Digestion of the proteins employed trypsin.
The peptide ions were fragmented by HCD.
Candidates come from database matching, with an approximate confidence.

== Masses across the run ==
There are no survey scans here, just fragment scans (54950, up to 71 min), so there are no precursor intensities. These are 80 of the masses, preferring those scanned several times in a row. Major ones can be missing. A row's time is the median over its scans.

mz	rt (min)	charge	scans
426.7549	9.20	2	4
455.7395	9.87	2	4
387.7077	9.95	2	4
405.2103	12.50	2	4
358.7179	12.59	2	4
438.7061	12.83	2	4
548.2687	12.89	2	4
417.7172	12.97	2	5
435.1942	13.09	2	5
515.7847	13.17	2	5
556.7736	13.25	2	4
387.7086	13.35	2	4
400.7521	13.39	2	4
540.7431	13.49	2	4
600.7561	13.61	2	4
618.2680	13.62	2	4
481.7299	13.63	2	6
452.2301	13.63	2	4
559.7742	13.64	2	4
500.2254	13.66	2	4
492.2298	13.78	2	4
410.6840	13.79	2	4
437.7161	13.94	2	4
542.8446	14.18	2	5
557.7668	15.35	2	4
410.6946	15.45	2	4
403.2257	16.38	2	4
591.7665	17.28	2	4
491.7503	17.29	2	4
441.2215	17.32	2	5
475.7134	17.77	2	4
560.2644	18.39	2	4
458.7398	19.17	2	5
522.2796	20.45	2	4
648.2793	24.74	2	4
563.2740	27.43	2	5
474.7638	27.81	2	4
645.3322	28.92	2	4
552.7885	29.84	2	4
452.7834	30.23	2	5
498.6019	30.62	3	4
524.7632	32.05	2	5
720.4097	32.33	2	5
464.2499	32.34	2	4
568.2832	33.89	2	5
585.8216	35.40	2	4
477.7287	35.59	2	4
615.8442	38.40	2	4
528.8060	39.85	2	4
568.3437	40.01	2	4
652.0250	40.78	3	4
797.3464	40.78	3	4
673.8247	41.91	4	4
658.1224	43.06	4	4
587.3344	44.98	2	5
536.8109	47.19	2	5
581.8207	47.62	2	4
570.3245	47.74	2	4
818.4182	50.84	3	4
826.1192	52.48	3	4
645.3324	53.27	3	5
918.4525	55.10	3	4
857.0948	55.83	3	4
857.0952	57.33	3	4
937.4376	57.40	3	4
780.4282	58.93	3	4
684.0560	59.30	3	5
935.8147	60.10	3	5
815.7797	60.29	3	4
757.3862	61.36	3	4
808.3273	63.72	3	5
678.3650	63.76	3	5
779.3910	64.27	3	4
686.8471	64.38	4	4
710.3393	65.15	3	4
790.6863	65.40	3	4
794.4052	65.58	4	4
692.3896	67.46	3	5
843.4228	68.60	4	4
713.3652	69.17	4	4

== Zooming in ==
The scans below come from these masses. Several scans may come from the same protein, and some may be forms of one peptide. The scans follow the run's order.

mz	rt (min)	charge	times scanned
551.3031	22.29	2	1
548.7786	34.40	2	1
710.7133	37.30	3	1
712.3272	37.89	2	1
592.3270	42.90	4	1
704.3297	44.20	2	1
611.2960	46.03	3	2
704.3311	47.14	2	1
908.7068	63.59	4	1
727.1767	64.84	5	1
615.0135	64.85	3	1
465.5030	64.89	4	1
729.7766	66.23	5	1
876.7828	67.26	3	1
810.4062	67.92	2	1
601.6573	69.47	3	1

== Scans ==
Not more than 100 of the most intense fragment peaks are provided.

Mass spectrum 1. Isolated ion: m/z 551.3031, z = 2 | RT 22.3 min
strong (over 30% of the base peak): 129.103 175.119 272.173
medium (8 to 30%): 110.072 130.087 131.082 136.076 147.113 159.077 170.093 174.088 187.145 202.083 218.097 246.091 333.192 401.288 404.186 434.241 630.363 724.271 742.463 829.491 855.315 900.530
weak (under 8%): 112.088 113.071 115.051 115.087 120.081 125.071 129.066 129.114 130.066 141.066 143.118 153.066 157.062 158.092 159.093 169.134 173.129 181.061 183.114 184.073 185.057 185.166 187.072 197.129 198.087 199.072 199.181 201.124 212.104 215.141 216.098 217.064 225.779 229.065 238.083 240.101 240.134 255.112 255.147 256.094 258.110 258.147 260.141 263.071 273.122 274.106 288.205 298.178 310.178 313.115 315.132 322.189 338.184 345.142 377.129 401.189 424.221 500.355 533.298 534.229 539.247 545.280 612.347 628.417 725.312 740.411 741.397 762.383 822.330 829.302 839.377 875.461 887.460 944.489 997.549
Peak labels: y1+ = 175.12 | y2+ = 288.21 | y3+ = 401.29 | y4+ = 500.36 | y5+ = 628.42 | y6+ = 742.46 | y7+ = 829.49 | y8+ = 900.53 | b2+ = 202.08 | b3+ = 273.12 | y1-NH3+ = 158.09 | b2-H2O+ = 184.07 | b2-NH3+ = 185.06 | b3-H2O+ = 255.11 | b3-NH3+ = 256.09 | a2+ = 174.09 | imm R-NH3 = 112.09 | imm R = 129.11
Rank 1: NSASNQVLLR
Assignment confidence: secure
Apparently also in the isolation window: ASGEQPVTWK, 2+, precursor 551.78. Ions: y1+ = 147.11 | b2+ = 159.08 | b3+ = 216.10 | y2+ = 333.19 | b4+ = 345.14 | y3+ = 434.24 | y5+ = 630.36 | y7+ = 887.46 | y8+ = 944.49

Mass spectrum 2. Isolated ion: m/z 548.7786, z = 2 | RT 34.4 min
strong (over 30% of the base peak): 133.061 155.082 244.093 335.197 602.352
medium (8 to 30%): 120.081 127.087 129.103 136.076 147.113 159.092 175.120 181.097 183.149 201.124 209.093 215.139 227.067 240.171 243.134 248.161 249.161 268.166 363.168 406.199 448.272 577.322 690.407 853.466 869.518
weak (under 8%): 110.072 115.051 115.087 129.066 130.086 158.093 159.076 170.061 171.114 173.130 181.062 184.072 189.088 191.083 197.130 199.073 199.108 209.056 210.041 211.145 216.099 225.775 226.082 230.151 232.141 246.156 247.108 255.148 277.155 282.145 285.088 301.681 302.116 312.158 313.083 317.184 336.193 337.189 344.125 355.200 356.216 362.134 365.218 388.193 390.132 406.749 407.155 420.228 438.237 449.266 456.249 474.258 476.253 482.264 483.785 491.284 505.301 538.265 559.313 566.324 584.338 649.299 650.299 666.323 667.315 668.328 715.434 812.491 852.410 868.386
Peak labels: y1+ = 147.11 | y2+ = 248.16 | y3+ = 335.20 | y4+ = 448.27 | y5+ = 577.32 | y6+ = 690.41 | y7+ = 853.47 | b2+ = 244.09 | b3+ = 407.16 | y1-H2O+ = 129.10 | y1-NH3+ = 130.09 | y2-H2O+ = 230.15 | y3-H2O+ = 317.18 | y5-H2O+ = 559.31 | y6-NH3++ = 337.19 | y8-H2O++ = 482.26 | b2-H2O+ = 226.08 | b2-NH3+ = 227.07 | b3-NH3+ = 390.13 | a2+ = 216.10 | internal LEI = 356.22 | internal YLE = 406.20 | imm Y = 136.08
Rank 1: DQYLEISTK
Assignment confidence: secure

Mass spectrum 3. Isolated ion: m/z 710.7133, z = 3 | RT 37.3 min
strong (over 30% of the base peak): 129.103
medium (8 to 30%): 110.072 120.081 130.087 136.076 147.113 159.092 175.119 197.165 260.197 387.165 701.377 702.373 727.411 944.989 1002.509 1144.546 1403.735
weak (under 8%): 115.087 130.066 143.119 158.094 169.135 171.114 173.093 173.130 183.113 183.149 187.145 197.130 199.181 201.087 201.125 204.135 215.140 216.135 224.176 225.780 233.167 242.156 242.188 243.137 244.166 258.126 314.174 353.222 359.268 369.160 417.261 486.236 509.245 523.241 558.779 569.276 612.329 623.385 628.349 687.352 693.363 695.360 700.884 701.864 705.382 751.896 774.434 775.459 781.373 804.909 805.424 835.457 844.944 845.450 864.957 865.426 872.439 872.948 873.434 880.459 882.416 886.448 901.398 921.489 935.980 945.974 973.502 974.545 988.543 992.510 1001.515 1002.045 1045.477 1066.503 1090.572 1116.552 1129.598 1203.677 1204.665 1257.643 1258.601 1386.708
Peak labels: y1+ = 147.11 | y2+ = 260.20 | y3+ = 359.27 | y5+ = 623.39 | y7+ = 835.46 | y13+ = 1403.74 | y13++ = 702.37 | y14++ = 751.90 | y15++ = 844.94 | y16++ = 880.46 | y17++ = 944.99 | y18++ = 1001.52 | b2+ = 242.19 | b5+ = 628.35 | b6+ = 727.41 | b15++ = 804.91 | b16++ = 886.45 | b17++ = 935.98 | b18++ = 992.51 | y1-H2O+ = 129.10 | y1-NH3+ = 130.09 | y13-NH3+ = 1386.71 | y13-H2O++ = 693.36 | b2-H2O+ = 224.18 | b3-H2O+ = 353.22 | internal IEA = 314.17 | internal EAW = 387.17 | internal EAWV = 486.24 | imm Y = 136.08 | imm W = 159.09 | y15++ M+1 = 845.45
Rank 1: KIEAWVPGSGRNPDTYVLK
Assignment confidence: secure

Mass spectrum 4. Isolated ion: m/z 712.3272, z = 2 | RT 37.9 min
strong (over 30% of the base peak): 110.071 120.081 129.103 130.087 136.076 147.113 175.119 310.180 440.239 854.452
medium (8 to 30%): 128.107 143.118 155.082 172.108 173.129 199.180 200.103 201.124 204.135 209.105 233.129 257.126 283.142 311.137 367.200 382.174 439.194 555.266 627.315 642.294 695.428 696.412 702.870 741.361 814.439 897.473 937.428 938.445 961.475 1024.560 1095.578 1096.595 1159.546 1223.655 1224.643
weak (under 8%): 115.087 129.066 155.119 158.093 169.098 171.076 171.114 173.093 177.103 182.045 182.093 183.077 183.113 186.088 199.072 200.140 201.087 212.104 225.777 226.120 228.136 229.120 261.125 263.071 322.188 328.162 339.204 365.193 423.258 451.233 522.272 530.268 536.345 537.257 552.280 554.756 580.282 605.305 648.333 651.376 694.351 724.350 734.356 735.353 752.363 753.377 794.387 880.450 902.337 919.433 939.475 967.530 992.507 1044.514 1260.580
Peak labels: y1+ = 147.11 | y2+ = 310.18 | y3+ = 423.26 | y4+ = 536.35 | y5+ = 651.38 | y6+ = 814.44 | y7+ = 961.48 | y8++ = 554.76 | b2+ = 201.12 | y1-H2O+ = 129.10 | y1-NH3+ = 130.09 | y7-CH4SO+ = 897.47 | y8-CH4SO+ = 1044.51 | y9-CH4SO+ = 1159.55 | y10-CH4SO+ = 1260.58 | b2-H2O+ = 183.11 | a2+ = 173.13 | imm Y = 136.08
Rank 1: VTDM(+15.99)M(+15.99)YDLIYK
Assignment confidence: secure
Apparently also in the isolation window: EAIHATEQGFAVGM(+15.99)HAALHINPYYGK, 4+, precursor 711.10. Ions: b2+ = 201.09 | y2+ = 204.14 | y3+ = 367.20 | b4+ = 451.23 | b5+ = 522.27 | y4+ = 530.27 | y5+ = 627.32 | y6+ = 741.36 | b7+ = 752.36

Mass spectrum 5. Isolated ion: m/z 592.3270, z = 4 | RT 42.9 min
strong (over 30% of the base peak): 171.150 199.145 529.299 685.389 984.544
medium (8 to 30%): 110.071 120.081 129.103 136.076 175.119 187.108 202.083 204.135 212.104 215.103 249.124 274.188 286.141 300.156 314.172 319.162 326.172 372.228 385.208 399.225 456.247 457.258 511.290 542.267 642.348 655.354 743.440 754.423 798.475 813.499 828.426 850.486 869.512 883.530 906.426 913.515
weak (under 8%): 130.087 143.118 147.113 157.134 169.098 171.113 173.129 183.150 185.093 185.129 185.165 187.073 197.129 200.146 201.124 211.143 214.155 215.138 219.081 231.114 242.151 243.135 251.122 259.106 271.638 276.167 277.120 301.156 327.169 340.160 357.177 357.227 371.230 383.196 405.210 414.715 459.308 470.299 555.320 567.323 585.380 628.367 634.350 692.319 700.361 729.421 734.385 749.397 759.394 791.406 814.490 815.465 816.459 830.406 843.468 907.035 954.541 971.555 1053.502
Peak labels: y1+ = 175.12 | y2+ = 276.17 | y3+ = 405.21 | y4+ = 542.27 | y4++ = 271.64 | y5+ = 655.35 | y6+ = 754.42 | y8+ = 954.54 | y15++ = 850.49 | y15+++ = 567.32 | y16++ = 907.04 | b2+ = 215.10 | a2+ = 187.11 | imm H = 110.07
Rank 1: VDPNQIPRPIPNASIVLHETR
Assignment confidence: probable
Apparently also in the isolation window: VVDALGVPIDGK, 2+, precursor 591.84. Ions: y1+ = 147.11 | b2+ = 199.15 | y2+ = 204.14 | b3+ = 314.17 | y3+ = 319.16 | b4+ = 385.21 | y5+ = 529.30 | y6+ = 628.37 | y7+ = 685.39 | y8+ = 798.48 | y9+ = 869.51 | y10+ = 984.54

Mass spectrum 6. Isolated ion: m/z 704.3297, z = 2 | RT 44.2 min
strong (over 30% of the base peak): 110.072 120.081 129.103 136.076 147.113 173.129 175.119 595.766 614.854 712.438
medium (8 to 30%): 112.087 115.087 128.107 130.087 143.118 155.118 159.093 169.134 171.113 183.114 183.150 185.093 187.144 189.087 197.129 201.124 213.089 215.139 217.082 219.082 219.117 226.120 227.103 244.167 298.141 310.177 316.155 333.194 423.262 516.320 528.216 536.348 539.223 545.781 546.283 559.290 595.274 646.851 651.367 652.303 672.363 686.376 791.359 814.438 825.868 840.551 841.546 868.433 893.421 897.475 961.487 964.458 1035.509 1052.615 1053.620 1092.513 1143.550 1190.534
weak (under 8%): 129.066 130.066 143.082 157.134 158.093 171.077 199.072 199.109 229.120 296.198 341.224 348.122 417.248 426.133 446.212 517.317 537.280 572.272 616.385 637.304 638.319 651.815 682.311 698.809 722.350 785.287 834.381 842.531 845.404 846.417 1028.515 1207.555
Against scan 4, this peptide measures about 15.99 Da lighter. Recurring here: that scan's b2+, y1+, y2+, y3+, y4+, y5+ and y6+.
Peak labels: y1+ = 147.11 | y2+ = 310.18 | y3+ = 423.26 | y4+ = 536.35 | y5+ = 651.37 | y6+ = 814.44 | y8+ = 1092.51 | b2+ = 201.12 | b3+ = 316.16 | y1-H2O+ = 129.10 | y1-NH3+ = 130.09 | y7-CH4SO+ = 897.48 | y8-CH4SO+ = 1028.52 | y9-CH4SO+ = 1143.55 | y9-H2O++ = 595.27 | y9-NH3++ = 595.77 | b2-H2O+ = 183.11 | b3-H2O+ = 298.14 | a2+ = 173.13 | internal TDM = 348.12 | internal M(+15.99)YD = 426.13 | internal M(+15.99)YDL = 539.22 | imm Y = 136.08
Rank 1: VTDMM(+15.99)YDLIYK
Assignment confidence: probable
Not ruled out: VTDM(+15.99)MYDLIYK, outside chance

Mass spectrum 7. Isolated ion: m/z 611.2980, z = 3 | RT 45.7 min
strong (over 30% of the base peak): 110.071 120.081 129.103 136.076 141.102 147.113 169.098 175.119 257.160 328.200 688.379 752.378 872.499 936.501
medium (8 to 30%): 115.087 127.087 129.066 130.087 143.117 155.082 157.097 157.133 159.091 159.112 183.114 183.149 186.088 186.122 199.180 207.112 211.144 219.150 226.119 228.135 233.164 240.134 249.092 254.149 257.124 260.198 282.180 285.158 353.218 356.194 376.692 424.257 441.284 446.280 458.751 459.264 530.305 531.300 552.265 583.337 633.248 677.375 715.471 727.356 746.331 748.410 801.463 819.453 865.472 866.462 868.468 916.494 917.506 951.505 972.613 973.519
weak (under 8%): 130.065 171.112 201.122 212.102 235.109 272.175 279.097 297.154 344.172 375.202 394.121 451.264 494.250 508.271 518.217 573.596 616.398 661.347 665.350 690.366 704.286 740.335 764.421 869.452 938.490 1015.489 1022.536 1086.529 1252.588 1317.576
Peak labels: y1+ = 147.11 | y2+ = 260.20 | y3+ = 446.28 | y4+ = 583.34 | y7+ = 868.47 | y8+ = 1015.49 | y9+ = 1086.53 | y12++ = 740.34 | y15+++ = 573.60 | b2+ = 211.14 | b3+ = 282.18 | b4+ = 353.22 | b7+ = 746.33 | y1-H2O+ = 129.10 | y1-NH3+ = 130.09 | y8-CH4SO+ = 951.51 | y9-CH4SO+ = 1022.54 | a2+ = 183.15 | internal PAA = 240.13 | internal GLHW = 494.25 | internal PAAYDD = 633.25 | imm H = 110.07 | imm Y = 136.08 | imm W = 159.09
Rank 1: LPAAYDDAM(+15.99)DGLHWIK
Assignment confidence: probable
Apparently also in the isolation window: VFGPAAFANVAR, 2+, precursor 610.33. Ions: y1+ = 175.12 | y5+ = 530.31 | y6+ = 677.38 | b7+ = 690.37 | y7+ = 748.41 | y8+ = 819.45 | y9+ = 916.49 | y10+ = 973.52

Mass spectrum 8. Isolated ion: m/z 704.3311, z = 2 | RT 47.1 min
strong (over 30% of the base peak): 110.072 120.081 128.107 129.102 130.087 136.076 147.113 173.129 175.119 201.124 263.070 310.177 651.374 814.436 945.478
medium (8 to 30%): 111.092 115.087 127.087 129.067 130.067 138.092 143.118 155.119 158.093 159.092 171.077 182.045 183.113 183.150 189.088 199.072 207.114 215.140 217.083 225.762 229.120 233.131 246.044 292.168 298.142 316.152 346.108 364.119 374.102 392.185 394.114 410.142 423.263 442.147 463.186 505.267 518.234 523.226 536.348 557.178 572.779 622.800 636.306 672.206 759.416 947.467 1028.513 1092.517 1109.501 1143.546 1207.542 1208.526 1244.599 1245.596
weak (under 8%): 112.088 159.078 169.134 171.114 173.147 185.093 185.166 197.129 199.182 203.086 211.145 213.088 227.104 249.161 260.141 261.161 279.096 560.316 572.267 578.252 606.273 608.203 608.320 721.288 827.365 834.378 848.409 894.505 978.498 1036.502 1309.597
The same precursor as scan 6, but 3 min later. A modification may sit on another residue here, which would move the fragments between the two sites. The peaks in common include scan 6's b3+, y1+, y2+, y3+, y4+, y5+, y6+ and y8+.
Peak labels: y1+ = 147.11 | y2+ = 310.18 | y3+ = 423.26 | y4+ = 536.35 | y5+ = 651.37 | y6+ = 814.44 | y7+ = 945.48 | y8+ = 1092.52 | y9+ = 1207.54 | b2+ = 201.12 | b3+ = 316.15 | b4+ = 463.19 | y1-H2O+ = 129.10 | y1-NH3+ = 130.09 | y2-H2O+ = 292.17 | y8-CH4SO+ = 1028.51 | y9-CH4SO+ = 1143.55 | y10-CH4SO+ = 1244.60 | b2-H2O+ = 183.11 | b3-H2O+ = 298.14 | a2+ = 173.13 | internal TD-CO = 189.09 | internal TD-H2O = 199.07 | internal TD = 217.08 | internal DL = 229.12 | internal DM(+15.99) = 263.07 | internal YD = 279.10 | internal TDM(+15.99)-H2O = 346.11 | internal TDM(+15.99) = 364.12 | internal YDL = 392.19 | internal DM(+15.99)M = 394.11 | internal MYD = 410.14 | internal M(+15.99)MY = 442.15 | internal YDLI = 505.27 | internal MYDL = 523.23 | internal DM(+15.99)MY = 557.18 | imm Y = 136.08 | y10-CH4SO+ M+1 = 1245.60
Rank 1: VTDM(+15.99)MYDLIYK
Assignment confidence: secure

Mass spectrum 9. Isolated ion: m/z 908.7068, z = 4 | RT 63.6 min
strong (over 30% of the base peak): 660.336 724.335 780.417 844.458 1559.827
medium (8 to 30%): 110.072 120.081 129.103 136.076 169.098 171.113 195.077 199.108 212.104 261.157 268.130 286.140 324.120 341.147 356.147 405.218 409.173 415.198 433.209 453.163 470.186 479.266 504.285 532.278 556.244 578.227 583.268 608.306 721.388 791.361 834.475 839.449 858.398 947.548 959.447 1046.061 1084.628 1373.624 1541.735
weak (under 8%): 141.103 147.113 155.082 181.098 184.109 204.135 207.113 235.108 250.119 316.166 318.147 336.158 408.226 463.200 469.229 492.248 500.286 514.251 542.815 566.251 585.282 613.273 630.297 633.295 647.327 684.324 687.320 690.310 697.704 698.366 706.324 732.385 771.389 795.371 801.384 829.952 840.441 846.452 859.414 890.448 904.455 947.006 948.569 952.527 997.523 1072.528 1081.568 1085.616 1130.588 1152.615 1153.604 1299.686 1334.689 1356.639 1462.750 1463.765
Peak labels: y1+ = 147.11 | y2+ = 204.14 | y3+ = 261.16 | y4+ = 408.23 | y5+ = 479.27 | y6+ = 608.31 | y7+ = 721.39 | y8+ = 834.48 | y9+ = 947.55 | y10+ = 1084.63 | y10++ = 542.82 | y14+ = 1462.75 | y15+ = 1559.83 | y15++ = 780.42 | y16++ = 829.95 | y18++ = 947.01 | y19++ = 997.52 | y20++ = 1046.06 | y20+++ = 697.70 | y21++ = 1081.57 | b2+ = 212.10 | b3+ = 341.15 | b4+ = 470.19 | b5+ = 583.27 | b6+ = 684.32 | b12+ = 1373.62 | b12++ = 687.32 | b14+ = 1541.74 | y1-H2O+ = 129.10 | b2-NH3+ = 195.08 | b3-NH3+ = 324.12 | b4-NH3+ = 453.16 | b5-NH3+ = 566.25 | a2+ = 184.11 | prec-NH3++++ = 904.46 | internal PA-CO = 141.10 | internal GP = 155.08 | internal PA = 169.10 | internal PT-CO = 171.11 | internal PT-H2O = 181.10 | internal PT = 199.11 | internal SF-CO = 207.11 | internal SF = 235.11 | internal PTS-H2O = 268.13 | internal PTS = 286.14 | internal GPY = 318.15 | internal TSF = 336.16 | internal PEE = 356.15 | internal PTSF = 433.21 | internal PEEI = 469.23 | internal PTSFV = 532.28 | internal PGASYH = 613.27 | internal PYKED = 633.30 | imm H = 110.07 | imm F = 120.08 | imm Y = 136.08 | y14+ M+1 = 1463.77
Rank 1: NPEEITGPYKEDPAPTSFVPGASYHLLIEAFGGK
Assignment confidence: secure

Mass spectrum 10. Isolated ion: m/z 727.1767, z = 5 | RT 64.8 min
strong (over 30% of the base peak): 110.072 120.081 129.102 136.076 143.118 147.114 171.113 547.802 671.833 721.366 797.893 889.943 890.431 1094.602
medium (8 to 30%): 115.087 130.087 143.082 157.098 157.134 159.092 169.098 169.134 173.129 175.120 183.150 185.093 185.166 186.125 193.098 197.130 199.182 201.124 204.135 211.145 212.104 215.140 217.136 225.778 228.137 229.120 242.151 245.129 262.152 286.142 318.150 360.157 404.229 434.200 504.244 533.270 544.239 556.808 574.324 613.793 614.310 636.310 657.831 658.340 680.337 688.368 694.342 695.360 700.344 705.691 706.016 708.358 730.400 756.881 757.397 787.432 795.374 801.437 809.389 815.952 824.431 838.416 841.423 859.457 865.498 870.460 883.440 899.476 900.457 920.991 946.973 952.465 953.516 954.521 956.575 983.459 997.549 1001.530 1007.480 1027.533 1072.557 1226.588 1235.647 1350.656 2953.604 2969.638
Peak labels: y1+ = 147.11 | y6+ = 688.37 | y7+ = 787.43 | y9+ = 1001.53 | y10+ = 1072.56 | y11+ = 1235.65 | y12+ = 1350.66 | y14++ = 797.89 | y15++ = 841.42 | y16++ = 889.94 | y23+++ = 801.44 | b12++ = 614.31 | y1-H2O+ = 129.10 | y1-NH3+ = 130.09 | b10-H2O++ = 533.27 | a2+ = 157.13 | internal AGV = 228.14 | internal VAA = 242.15 | internal ADV = 286.14 | internal PFD = 360.16 | internal PSPFD = 544.24 | imm H = 110.07 | imm F = 120.08 | imm Y = 136.08
Rank 1: AIMLADM(+15.99)AHISGLVAAGVIPSPFDYADVVTTTTHK isolated at M+3
Assignment confidence: uncertain
Not ruled out: AIM(+15.99)LADMAHISGLVAAGVIPSPFDYADVVTTTTHK isolated at M+3, uncertain

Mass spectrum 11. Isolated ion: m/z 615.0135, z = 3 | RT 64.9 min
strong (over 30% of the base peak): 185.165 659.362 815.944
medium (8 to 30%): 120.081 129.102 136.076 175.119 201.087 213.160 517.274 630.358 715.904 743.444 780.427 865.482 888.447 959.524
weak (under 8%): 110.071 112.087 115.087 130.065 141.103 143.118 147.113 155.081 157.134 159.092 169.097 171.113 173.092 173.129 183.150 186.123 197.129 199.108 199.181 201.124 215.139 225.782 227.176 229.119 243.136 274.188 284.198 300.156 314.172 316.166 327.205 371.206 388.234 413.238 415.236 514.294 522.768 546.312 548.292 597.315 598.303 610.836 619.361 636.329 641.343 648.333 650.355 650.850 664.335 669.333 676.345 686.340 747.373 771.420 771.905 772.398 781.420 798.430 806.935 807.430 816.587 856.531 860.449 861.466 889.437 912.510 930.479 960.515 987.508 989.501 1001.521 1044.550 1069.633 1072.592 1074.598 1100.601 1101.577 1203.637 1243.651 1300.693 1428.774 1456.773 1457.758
Peak labels: y1+ = 175.12 | y2+ = 274.19 | y3+ = 388.23 | y4+ = 517.27 | y5+ = 630.36 | y6+ = 743.44 | y7+ = 856.53 | y10+ = 1069.63 | y11++ = 610.84 | y12++ = 659.36 | y13++ = 715.90 | y14++ = 780.43 | y15++ = 815.94 | y16++ = 865.48 | b2+ = 213.16 | b3+ = 284.20 | b4+ = 413.24 | b9+ = 888.45 | b10+ = 987.51 | b11+ = 1100.60 | y3-NH3+ = 371.21 | y11-NH3+ = 1203.64 | y12-NH3+ = 1300.69 | y12-H2O++ = 650.36 | y12-NH3++ = 650.85 | y14-H2O++ = 771.42 | y14-NH3++ = 771.91 | y15-H2O++ = 806.94 | y15-NH3++ = 807.43 | a2+ = 185.17 | a9+ = 860.45 | a10+ = 959.52 | internal VA-CO = 143.12 | internal VA = 171.11 | internal AE-CO = 173.09 | internal LL-CO = 199.18 | internal AE = 201.09 | internal EI-CO = 215.14 | internal LL = 227.18 | internal EI = 243.14 | internal VAE = 300.16 | internal AEI = 314.17 | internal GGVL = 327.21 | imm R-NH3 = 112.09
Rank 1: LVAEIPEGGVLLLENVR plus a sodium ion in place of a proton (+21.982 Da), site not determined
Assignment confidence: probable

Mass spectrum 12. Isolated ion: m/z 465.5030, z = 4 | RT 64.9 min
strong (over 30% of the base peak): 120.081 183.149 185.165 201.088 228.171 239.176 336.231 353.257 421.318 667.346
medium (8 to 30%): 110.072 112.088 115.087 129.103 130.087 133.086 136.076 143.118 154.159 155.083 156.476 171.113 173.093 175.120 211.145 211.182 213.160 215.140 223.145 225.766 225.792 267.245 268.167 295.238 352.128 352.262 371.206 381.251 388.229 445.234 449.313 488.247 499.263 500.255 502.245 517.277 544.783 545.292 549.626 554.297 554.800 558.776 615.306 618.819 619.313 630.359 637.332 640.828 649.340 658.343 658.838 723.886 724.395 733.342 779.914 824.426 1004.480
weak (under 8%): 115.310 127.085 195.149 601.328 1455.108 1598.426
Compared with scan 11, this peptide measures about 15.96 Da heavier. The peaks in common include scan 11's b2+, y1+, y3+, y4+ and y5+. Shifted by that mass, divided by the ion's charge: scan 11's y11++ to 618.82, y12++ to 667.35, y13++ to 723.89.
Peak labels: y1+ = 175.12 | y3+ = 388.23 | y4+ = 517.28 | y5+ = 630.36 | y11++ = 618.82 | y12++ = 667.35 | y13++ = 723.89 | b2+ = 213.16 | y3-NH3+ = 371.21 | y4-H2O+ = 499.26 | y12-H2O++ = 658.34 | y12-NH3++ = 658.84 | b2-H2O+ = 195.15 | a2+ = 185.17 | imm R-NH3 = 112.09 | y13++ M+1 = 724.40
Rank 1: LVAEIPEGGVLLLENVR with a calcium ion in place of two protons (+37.947 Da) (unlocalised)
Assignment confidence: probable

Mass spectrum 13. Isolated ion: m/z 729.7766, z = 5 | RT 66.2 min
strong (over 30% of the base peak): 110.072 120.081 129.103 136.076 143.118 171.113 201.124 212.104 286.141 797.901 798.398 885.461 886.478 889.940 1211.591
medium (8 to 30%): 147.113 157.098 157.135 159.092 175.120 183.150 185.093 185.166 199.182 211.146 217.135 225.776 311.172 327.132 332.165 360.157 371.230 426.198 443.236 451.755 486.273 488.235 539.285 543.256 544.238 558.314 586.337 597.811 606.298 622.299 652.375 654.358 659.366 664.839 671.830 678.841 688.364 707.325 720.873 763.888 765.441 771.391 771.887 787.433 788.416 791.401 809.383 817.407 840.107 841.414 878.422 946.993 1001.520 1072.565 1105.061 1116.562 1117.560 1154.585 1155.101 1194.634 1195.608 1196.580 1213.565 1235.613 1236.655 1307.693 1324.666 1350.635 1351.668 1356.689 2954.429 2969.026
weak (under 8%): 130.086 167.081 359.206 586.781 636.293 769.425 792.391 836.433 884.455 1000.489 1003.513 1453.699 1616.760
Peak labels: y1+ = 147.11 | y4+ = 486.27 | y6+ = 688.36 | y7+ = 787.43 | y9+ = 1001.52 | y10+ = 1072.57 | y11+ = 1235.61 | y12+ = 1350.64 | y14++ = 797.90 | y15++ = 841.41 | y16++ = 889.94 | b3+ = 332.17 | b12++ = 622.30 | b13+ = 1356.69 | b13++ = 678.84 | b15++ = 763.89 | y1-H2O+ = 129.10 | y1-NH3+ = 130.09 | y7-H2O+ = 769.43 | a2+ = 157.14 | internal ADV = 286.14 | internal PFD = 360.16 | internal ISGL = 371.23 | internal PSPFD = 544.24 | imm H = 110.07 | imm F = 120.08 | imm Y = 136.08 | y14++ M+1 = 798.40
Rank 1: AIM(+15.99)LADM(+15.99)AHISGLVAAGVIPSPFDYADVVTTTTHK
Assignment confidence: probable

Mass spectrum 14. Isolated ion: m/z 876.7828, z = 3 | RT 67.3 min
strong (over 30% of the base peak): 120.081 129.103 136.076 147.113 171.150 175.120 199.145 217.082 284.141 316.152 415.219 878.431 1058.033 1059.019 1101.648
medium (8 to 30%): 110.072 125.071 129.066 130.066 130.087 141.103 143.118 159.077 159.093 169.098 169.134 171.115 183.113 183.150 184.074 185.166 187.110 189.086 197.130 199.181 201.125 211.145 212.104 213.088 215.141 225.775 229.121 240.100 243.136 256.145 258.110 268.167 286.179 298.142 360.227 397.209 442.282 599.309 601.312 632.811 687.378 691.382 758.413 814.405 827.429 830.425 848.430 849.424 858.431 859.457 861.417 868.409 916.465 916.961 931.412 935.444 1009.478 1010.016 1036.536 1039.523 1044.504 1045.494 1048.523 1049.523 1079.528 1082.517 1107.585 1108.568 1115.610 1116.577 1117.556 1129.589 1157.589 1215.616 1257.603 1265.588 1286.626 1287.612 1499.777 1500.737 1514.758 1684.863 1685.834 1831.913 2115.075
Peak labels: y1+ = 147.11 | y3+ = 360.23 | y12+ = 1514.76 | y13++ = 814.41 | y14+ = 1684.86 | y15+ = 1831.91 | y15++ = 916.47 | y17+ = 2115.08 | y17++ = 1058.03 | y18++ = 1107.59 | y20++ = 1215.62 | b2+ = 199.15 | b3+ = 286.18 | b4+ = 415.22 | y1-H2O+ = 129.10 | y1-NH3+ = 130.09 | y5-NH3+ = 599.31 | y17-NH3++ = 1049.52 | b3-H2O+ = 268.17 | b4-H2O+ = 397.21 | a2+ = 171.15 | internal VSE-H2O = 298.14 | internal VSE = 316.15 | imm F = 120.08 | imm Y = 136.08 | imm W = 159.09 | y15++ M+1 = 916.96
Rank 1: VVSEVPWFGIEQEYTLLQQNVK with a sodium ion in place of a proton (+21.982 Da) (unlocalised)
Assignment confidence: uncertain

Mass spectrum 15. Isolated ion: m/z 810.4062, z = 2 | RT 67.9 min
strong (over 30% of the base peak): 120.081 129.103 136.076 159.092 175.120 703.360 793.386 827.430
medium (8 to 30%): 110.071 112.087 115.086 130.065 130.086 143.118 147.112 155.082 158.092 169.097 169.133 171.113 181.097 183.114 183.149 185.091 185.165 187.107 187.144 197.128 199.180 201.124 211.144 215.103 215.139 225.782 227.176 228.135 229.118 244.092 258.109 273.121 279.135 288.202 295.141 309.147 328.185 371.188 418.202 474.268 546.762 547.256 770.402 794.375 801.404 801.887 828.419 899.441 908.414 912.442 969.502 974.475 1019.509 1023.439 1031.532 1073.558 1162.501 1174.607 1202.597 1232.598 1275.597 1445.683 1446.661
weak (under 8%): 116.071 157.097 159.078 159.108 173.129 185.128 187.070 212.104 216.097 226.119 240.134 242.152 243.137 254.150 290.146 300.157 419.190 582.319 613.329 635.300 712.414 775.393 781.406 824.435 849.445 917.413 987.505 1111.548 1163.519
Peak labels: y1+ = 175.12 | y2+ = 290.15 | y3+ = 418.20 | y4+ = 547.26 | y6+ = 793.39 | y7+ = 908.41 | y8+ = 1023.44 | y11++ = 703.36 | b2+ = 215.10 | b3+ = 328.19 | b7+ = 827.43 | b8+ = 974.48 | b9+ = 1073.56 | b10+ = 1202.60 | b12+ = 1445.68 | y1-NH3+ = 158.09 | y2-NH3+ = 273.12 | y9-NH3+ = 1162.50 | y10-NH3+ = 1275.60 | a2+ = 187.11 | a10+ = 1174.61 | prec-H2O++ = 801.40 | prec-NH3++ = 801.89 | imm R-NH3 = 112.09 | imm F = 120.08
Rank 1: VDLLRDDFVEQDR
Assignment confidence: secure

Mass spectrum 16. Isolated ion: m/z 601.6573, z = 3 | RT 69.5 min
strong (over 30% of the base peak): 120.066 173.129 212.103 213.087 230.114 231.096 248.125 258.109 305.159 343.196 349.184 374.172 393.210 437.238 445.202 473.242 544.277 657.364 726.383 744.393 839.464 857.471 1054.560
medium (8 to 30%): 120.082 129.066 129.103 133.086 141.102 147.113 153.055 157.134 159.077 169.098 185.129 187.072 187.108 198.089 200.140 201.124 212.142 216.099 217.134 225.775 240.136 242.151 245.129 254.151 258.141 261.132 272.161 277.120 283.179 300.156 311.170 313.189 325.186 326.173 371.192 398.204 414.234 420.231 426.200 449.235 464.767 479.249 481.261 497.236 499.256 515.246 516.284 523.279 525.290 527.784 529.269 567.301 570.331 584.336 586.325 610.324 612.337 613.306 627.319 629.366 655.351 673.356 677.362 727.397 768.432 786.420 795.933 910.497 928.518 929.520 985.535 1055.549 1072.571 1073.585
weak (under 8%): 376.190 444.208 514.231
Peak labels: y1+ = 120.07 | y2+ = 248.13 | b2+ = 169.10 | b4+ = 445.20 | b5+ = 544.28 | b6+ = 657.36 | b7+ = 744.39 | b8+ = 857.47 | b9+ = 928.52 | b10+ = 985.54 | b11+ = 1072.57 | y2-H2O+ = 230.11 | y2-NH3+ = 231.10 | y3-H2O+ = 343.20 | y4-H2O+ = 414.23 | y5-H2O+ = 529.27 | b7-H2O+ = 726.38 | b8-H2O+ = 839.46 | b9-H2O+ = 910.50 | b11-H2O+ = 1054.56 | a2+ = 141.10 | a5+ = 516.28 | a6+ = 629.37 | internal AGS-H2O = 198.09 | internal AGS = 216.10 | internal LAG = 242.15 | internal SLA-H2O = 254.15 | internal ADA = 258.11 | internal SLA = 272.16 | internal IAD = 300.16 | internal ALQ = 313.19 | internal IADA = 371.19 | internal PFE = 374.17 | internal FEV = 376.19 | internal PFEV = 473.24 | internal PFEVI = 586.33 | internal PFEVIS = 673.36 | imm F = 120.08 | b9+ M+1 = 929.52
Rank 1: APFEVISLAGSIADALQT
Assignment confidence: secure

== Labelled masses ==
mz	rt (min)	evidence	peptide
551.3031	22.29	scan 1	NSASNQVLLR
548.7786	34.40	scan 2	DQYLEISTK
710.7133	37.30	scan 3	KIEAWVPGSGRNPDTYVLK
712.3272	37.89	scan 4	VTDM(+15.99)M(+15.99)YDLIYK
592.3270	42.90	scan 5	VDPNQIPRPIPNASIVLHETR
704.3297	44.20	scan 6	VTDMM(+15.99)YDLIYK (site uncertain)
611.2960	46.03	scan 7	LPAAYDDAM(+15.99)DGLHWIK
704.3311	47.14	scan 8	VTDM(+15.99)MYDLIYK
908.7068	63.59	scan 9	NPEEITGPYKEDPAPTSFVPGASYHLLIEAFGGK
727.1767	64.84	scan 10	AIMLADM(+15.99)AHISGLVAAGVIPSPFDYADVVTTTTHK isolated at M+3 (site uncertain)
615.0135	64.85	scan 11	LVAEIPEGGVLLLENVR plus a sodium ion in place of a proton (+21.982 Da), site not determined
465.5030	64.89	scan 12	LVAEIPEGGVLLLENVR with a calcium ion in place of two protons (+37.947 Da) (unlocalised)
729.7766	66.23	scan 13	AIM(+15.99)LADM(+15.99)AHISGLVAAGVIPSPFDYADVVTTTTHK
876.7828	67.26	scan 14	VVSEVPWFGIEQEYTLLQQNVK + a sodium ion in place of a proton (+21.982 Da) (site open) (only a guess)
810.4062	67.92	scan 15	VDLLRDDFVEQDR
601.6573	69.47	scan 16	APFEVISLAGSIADALQT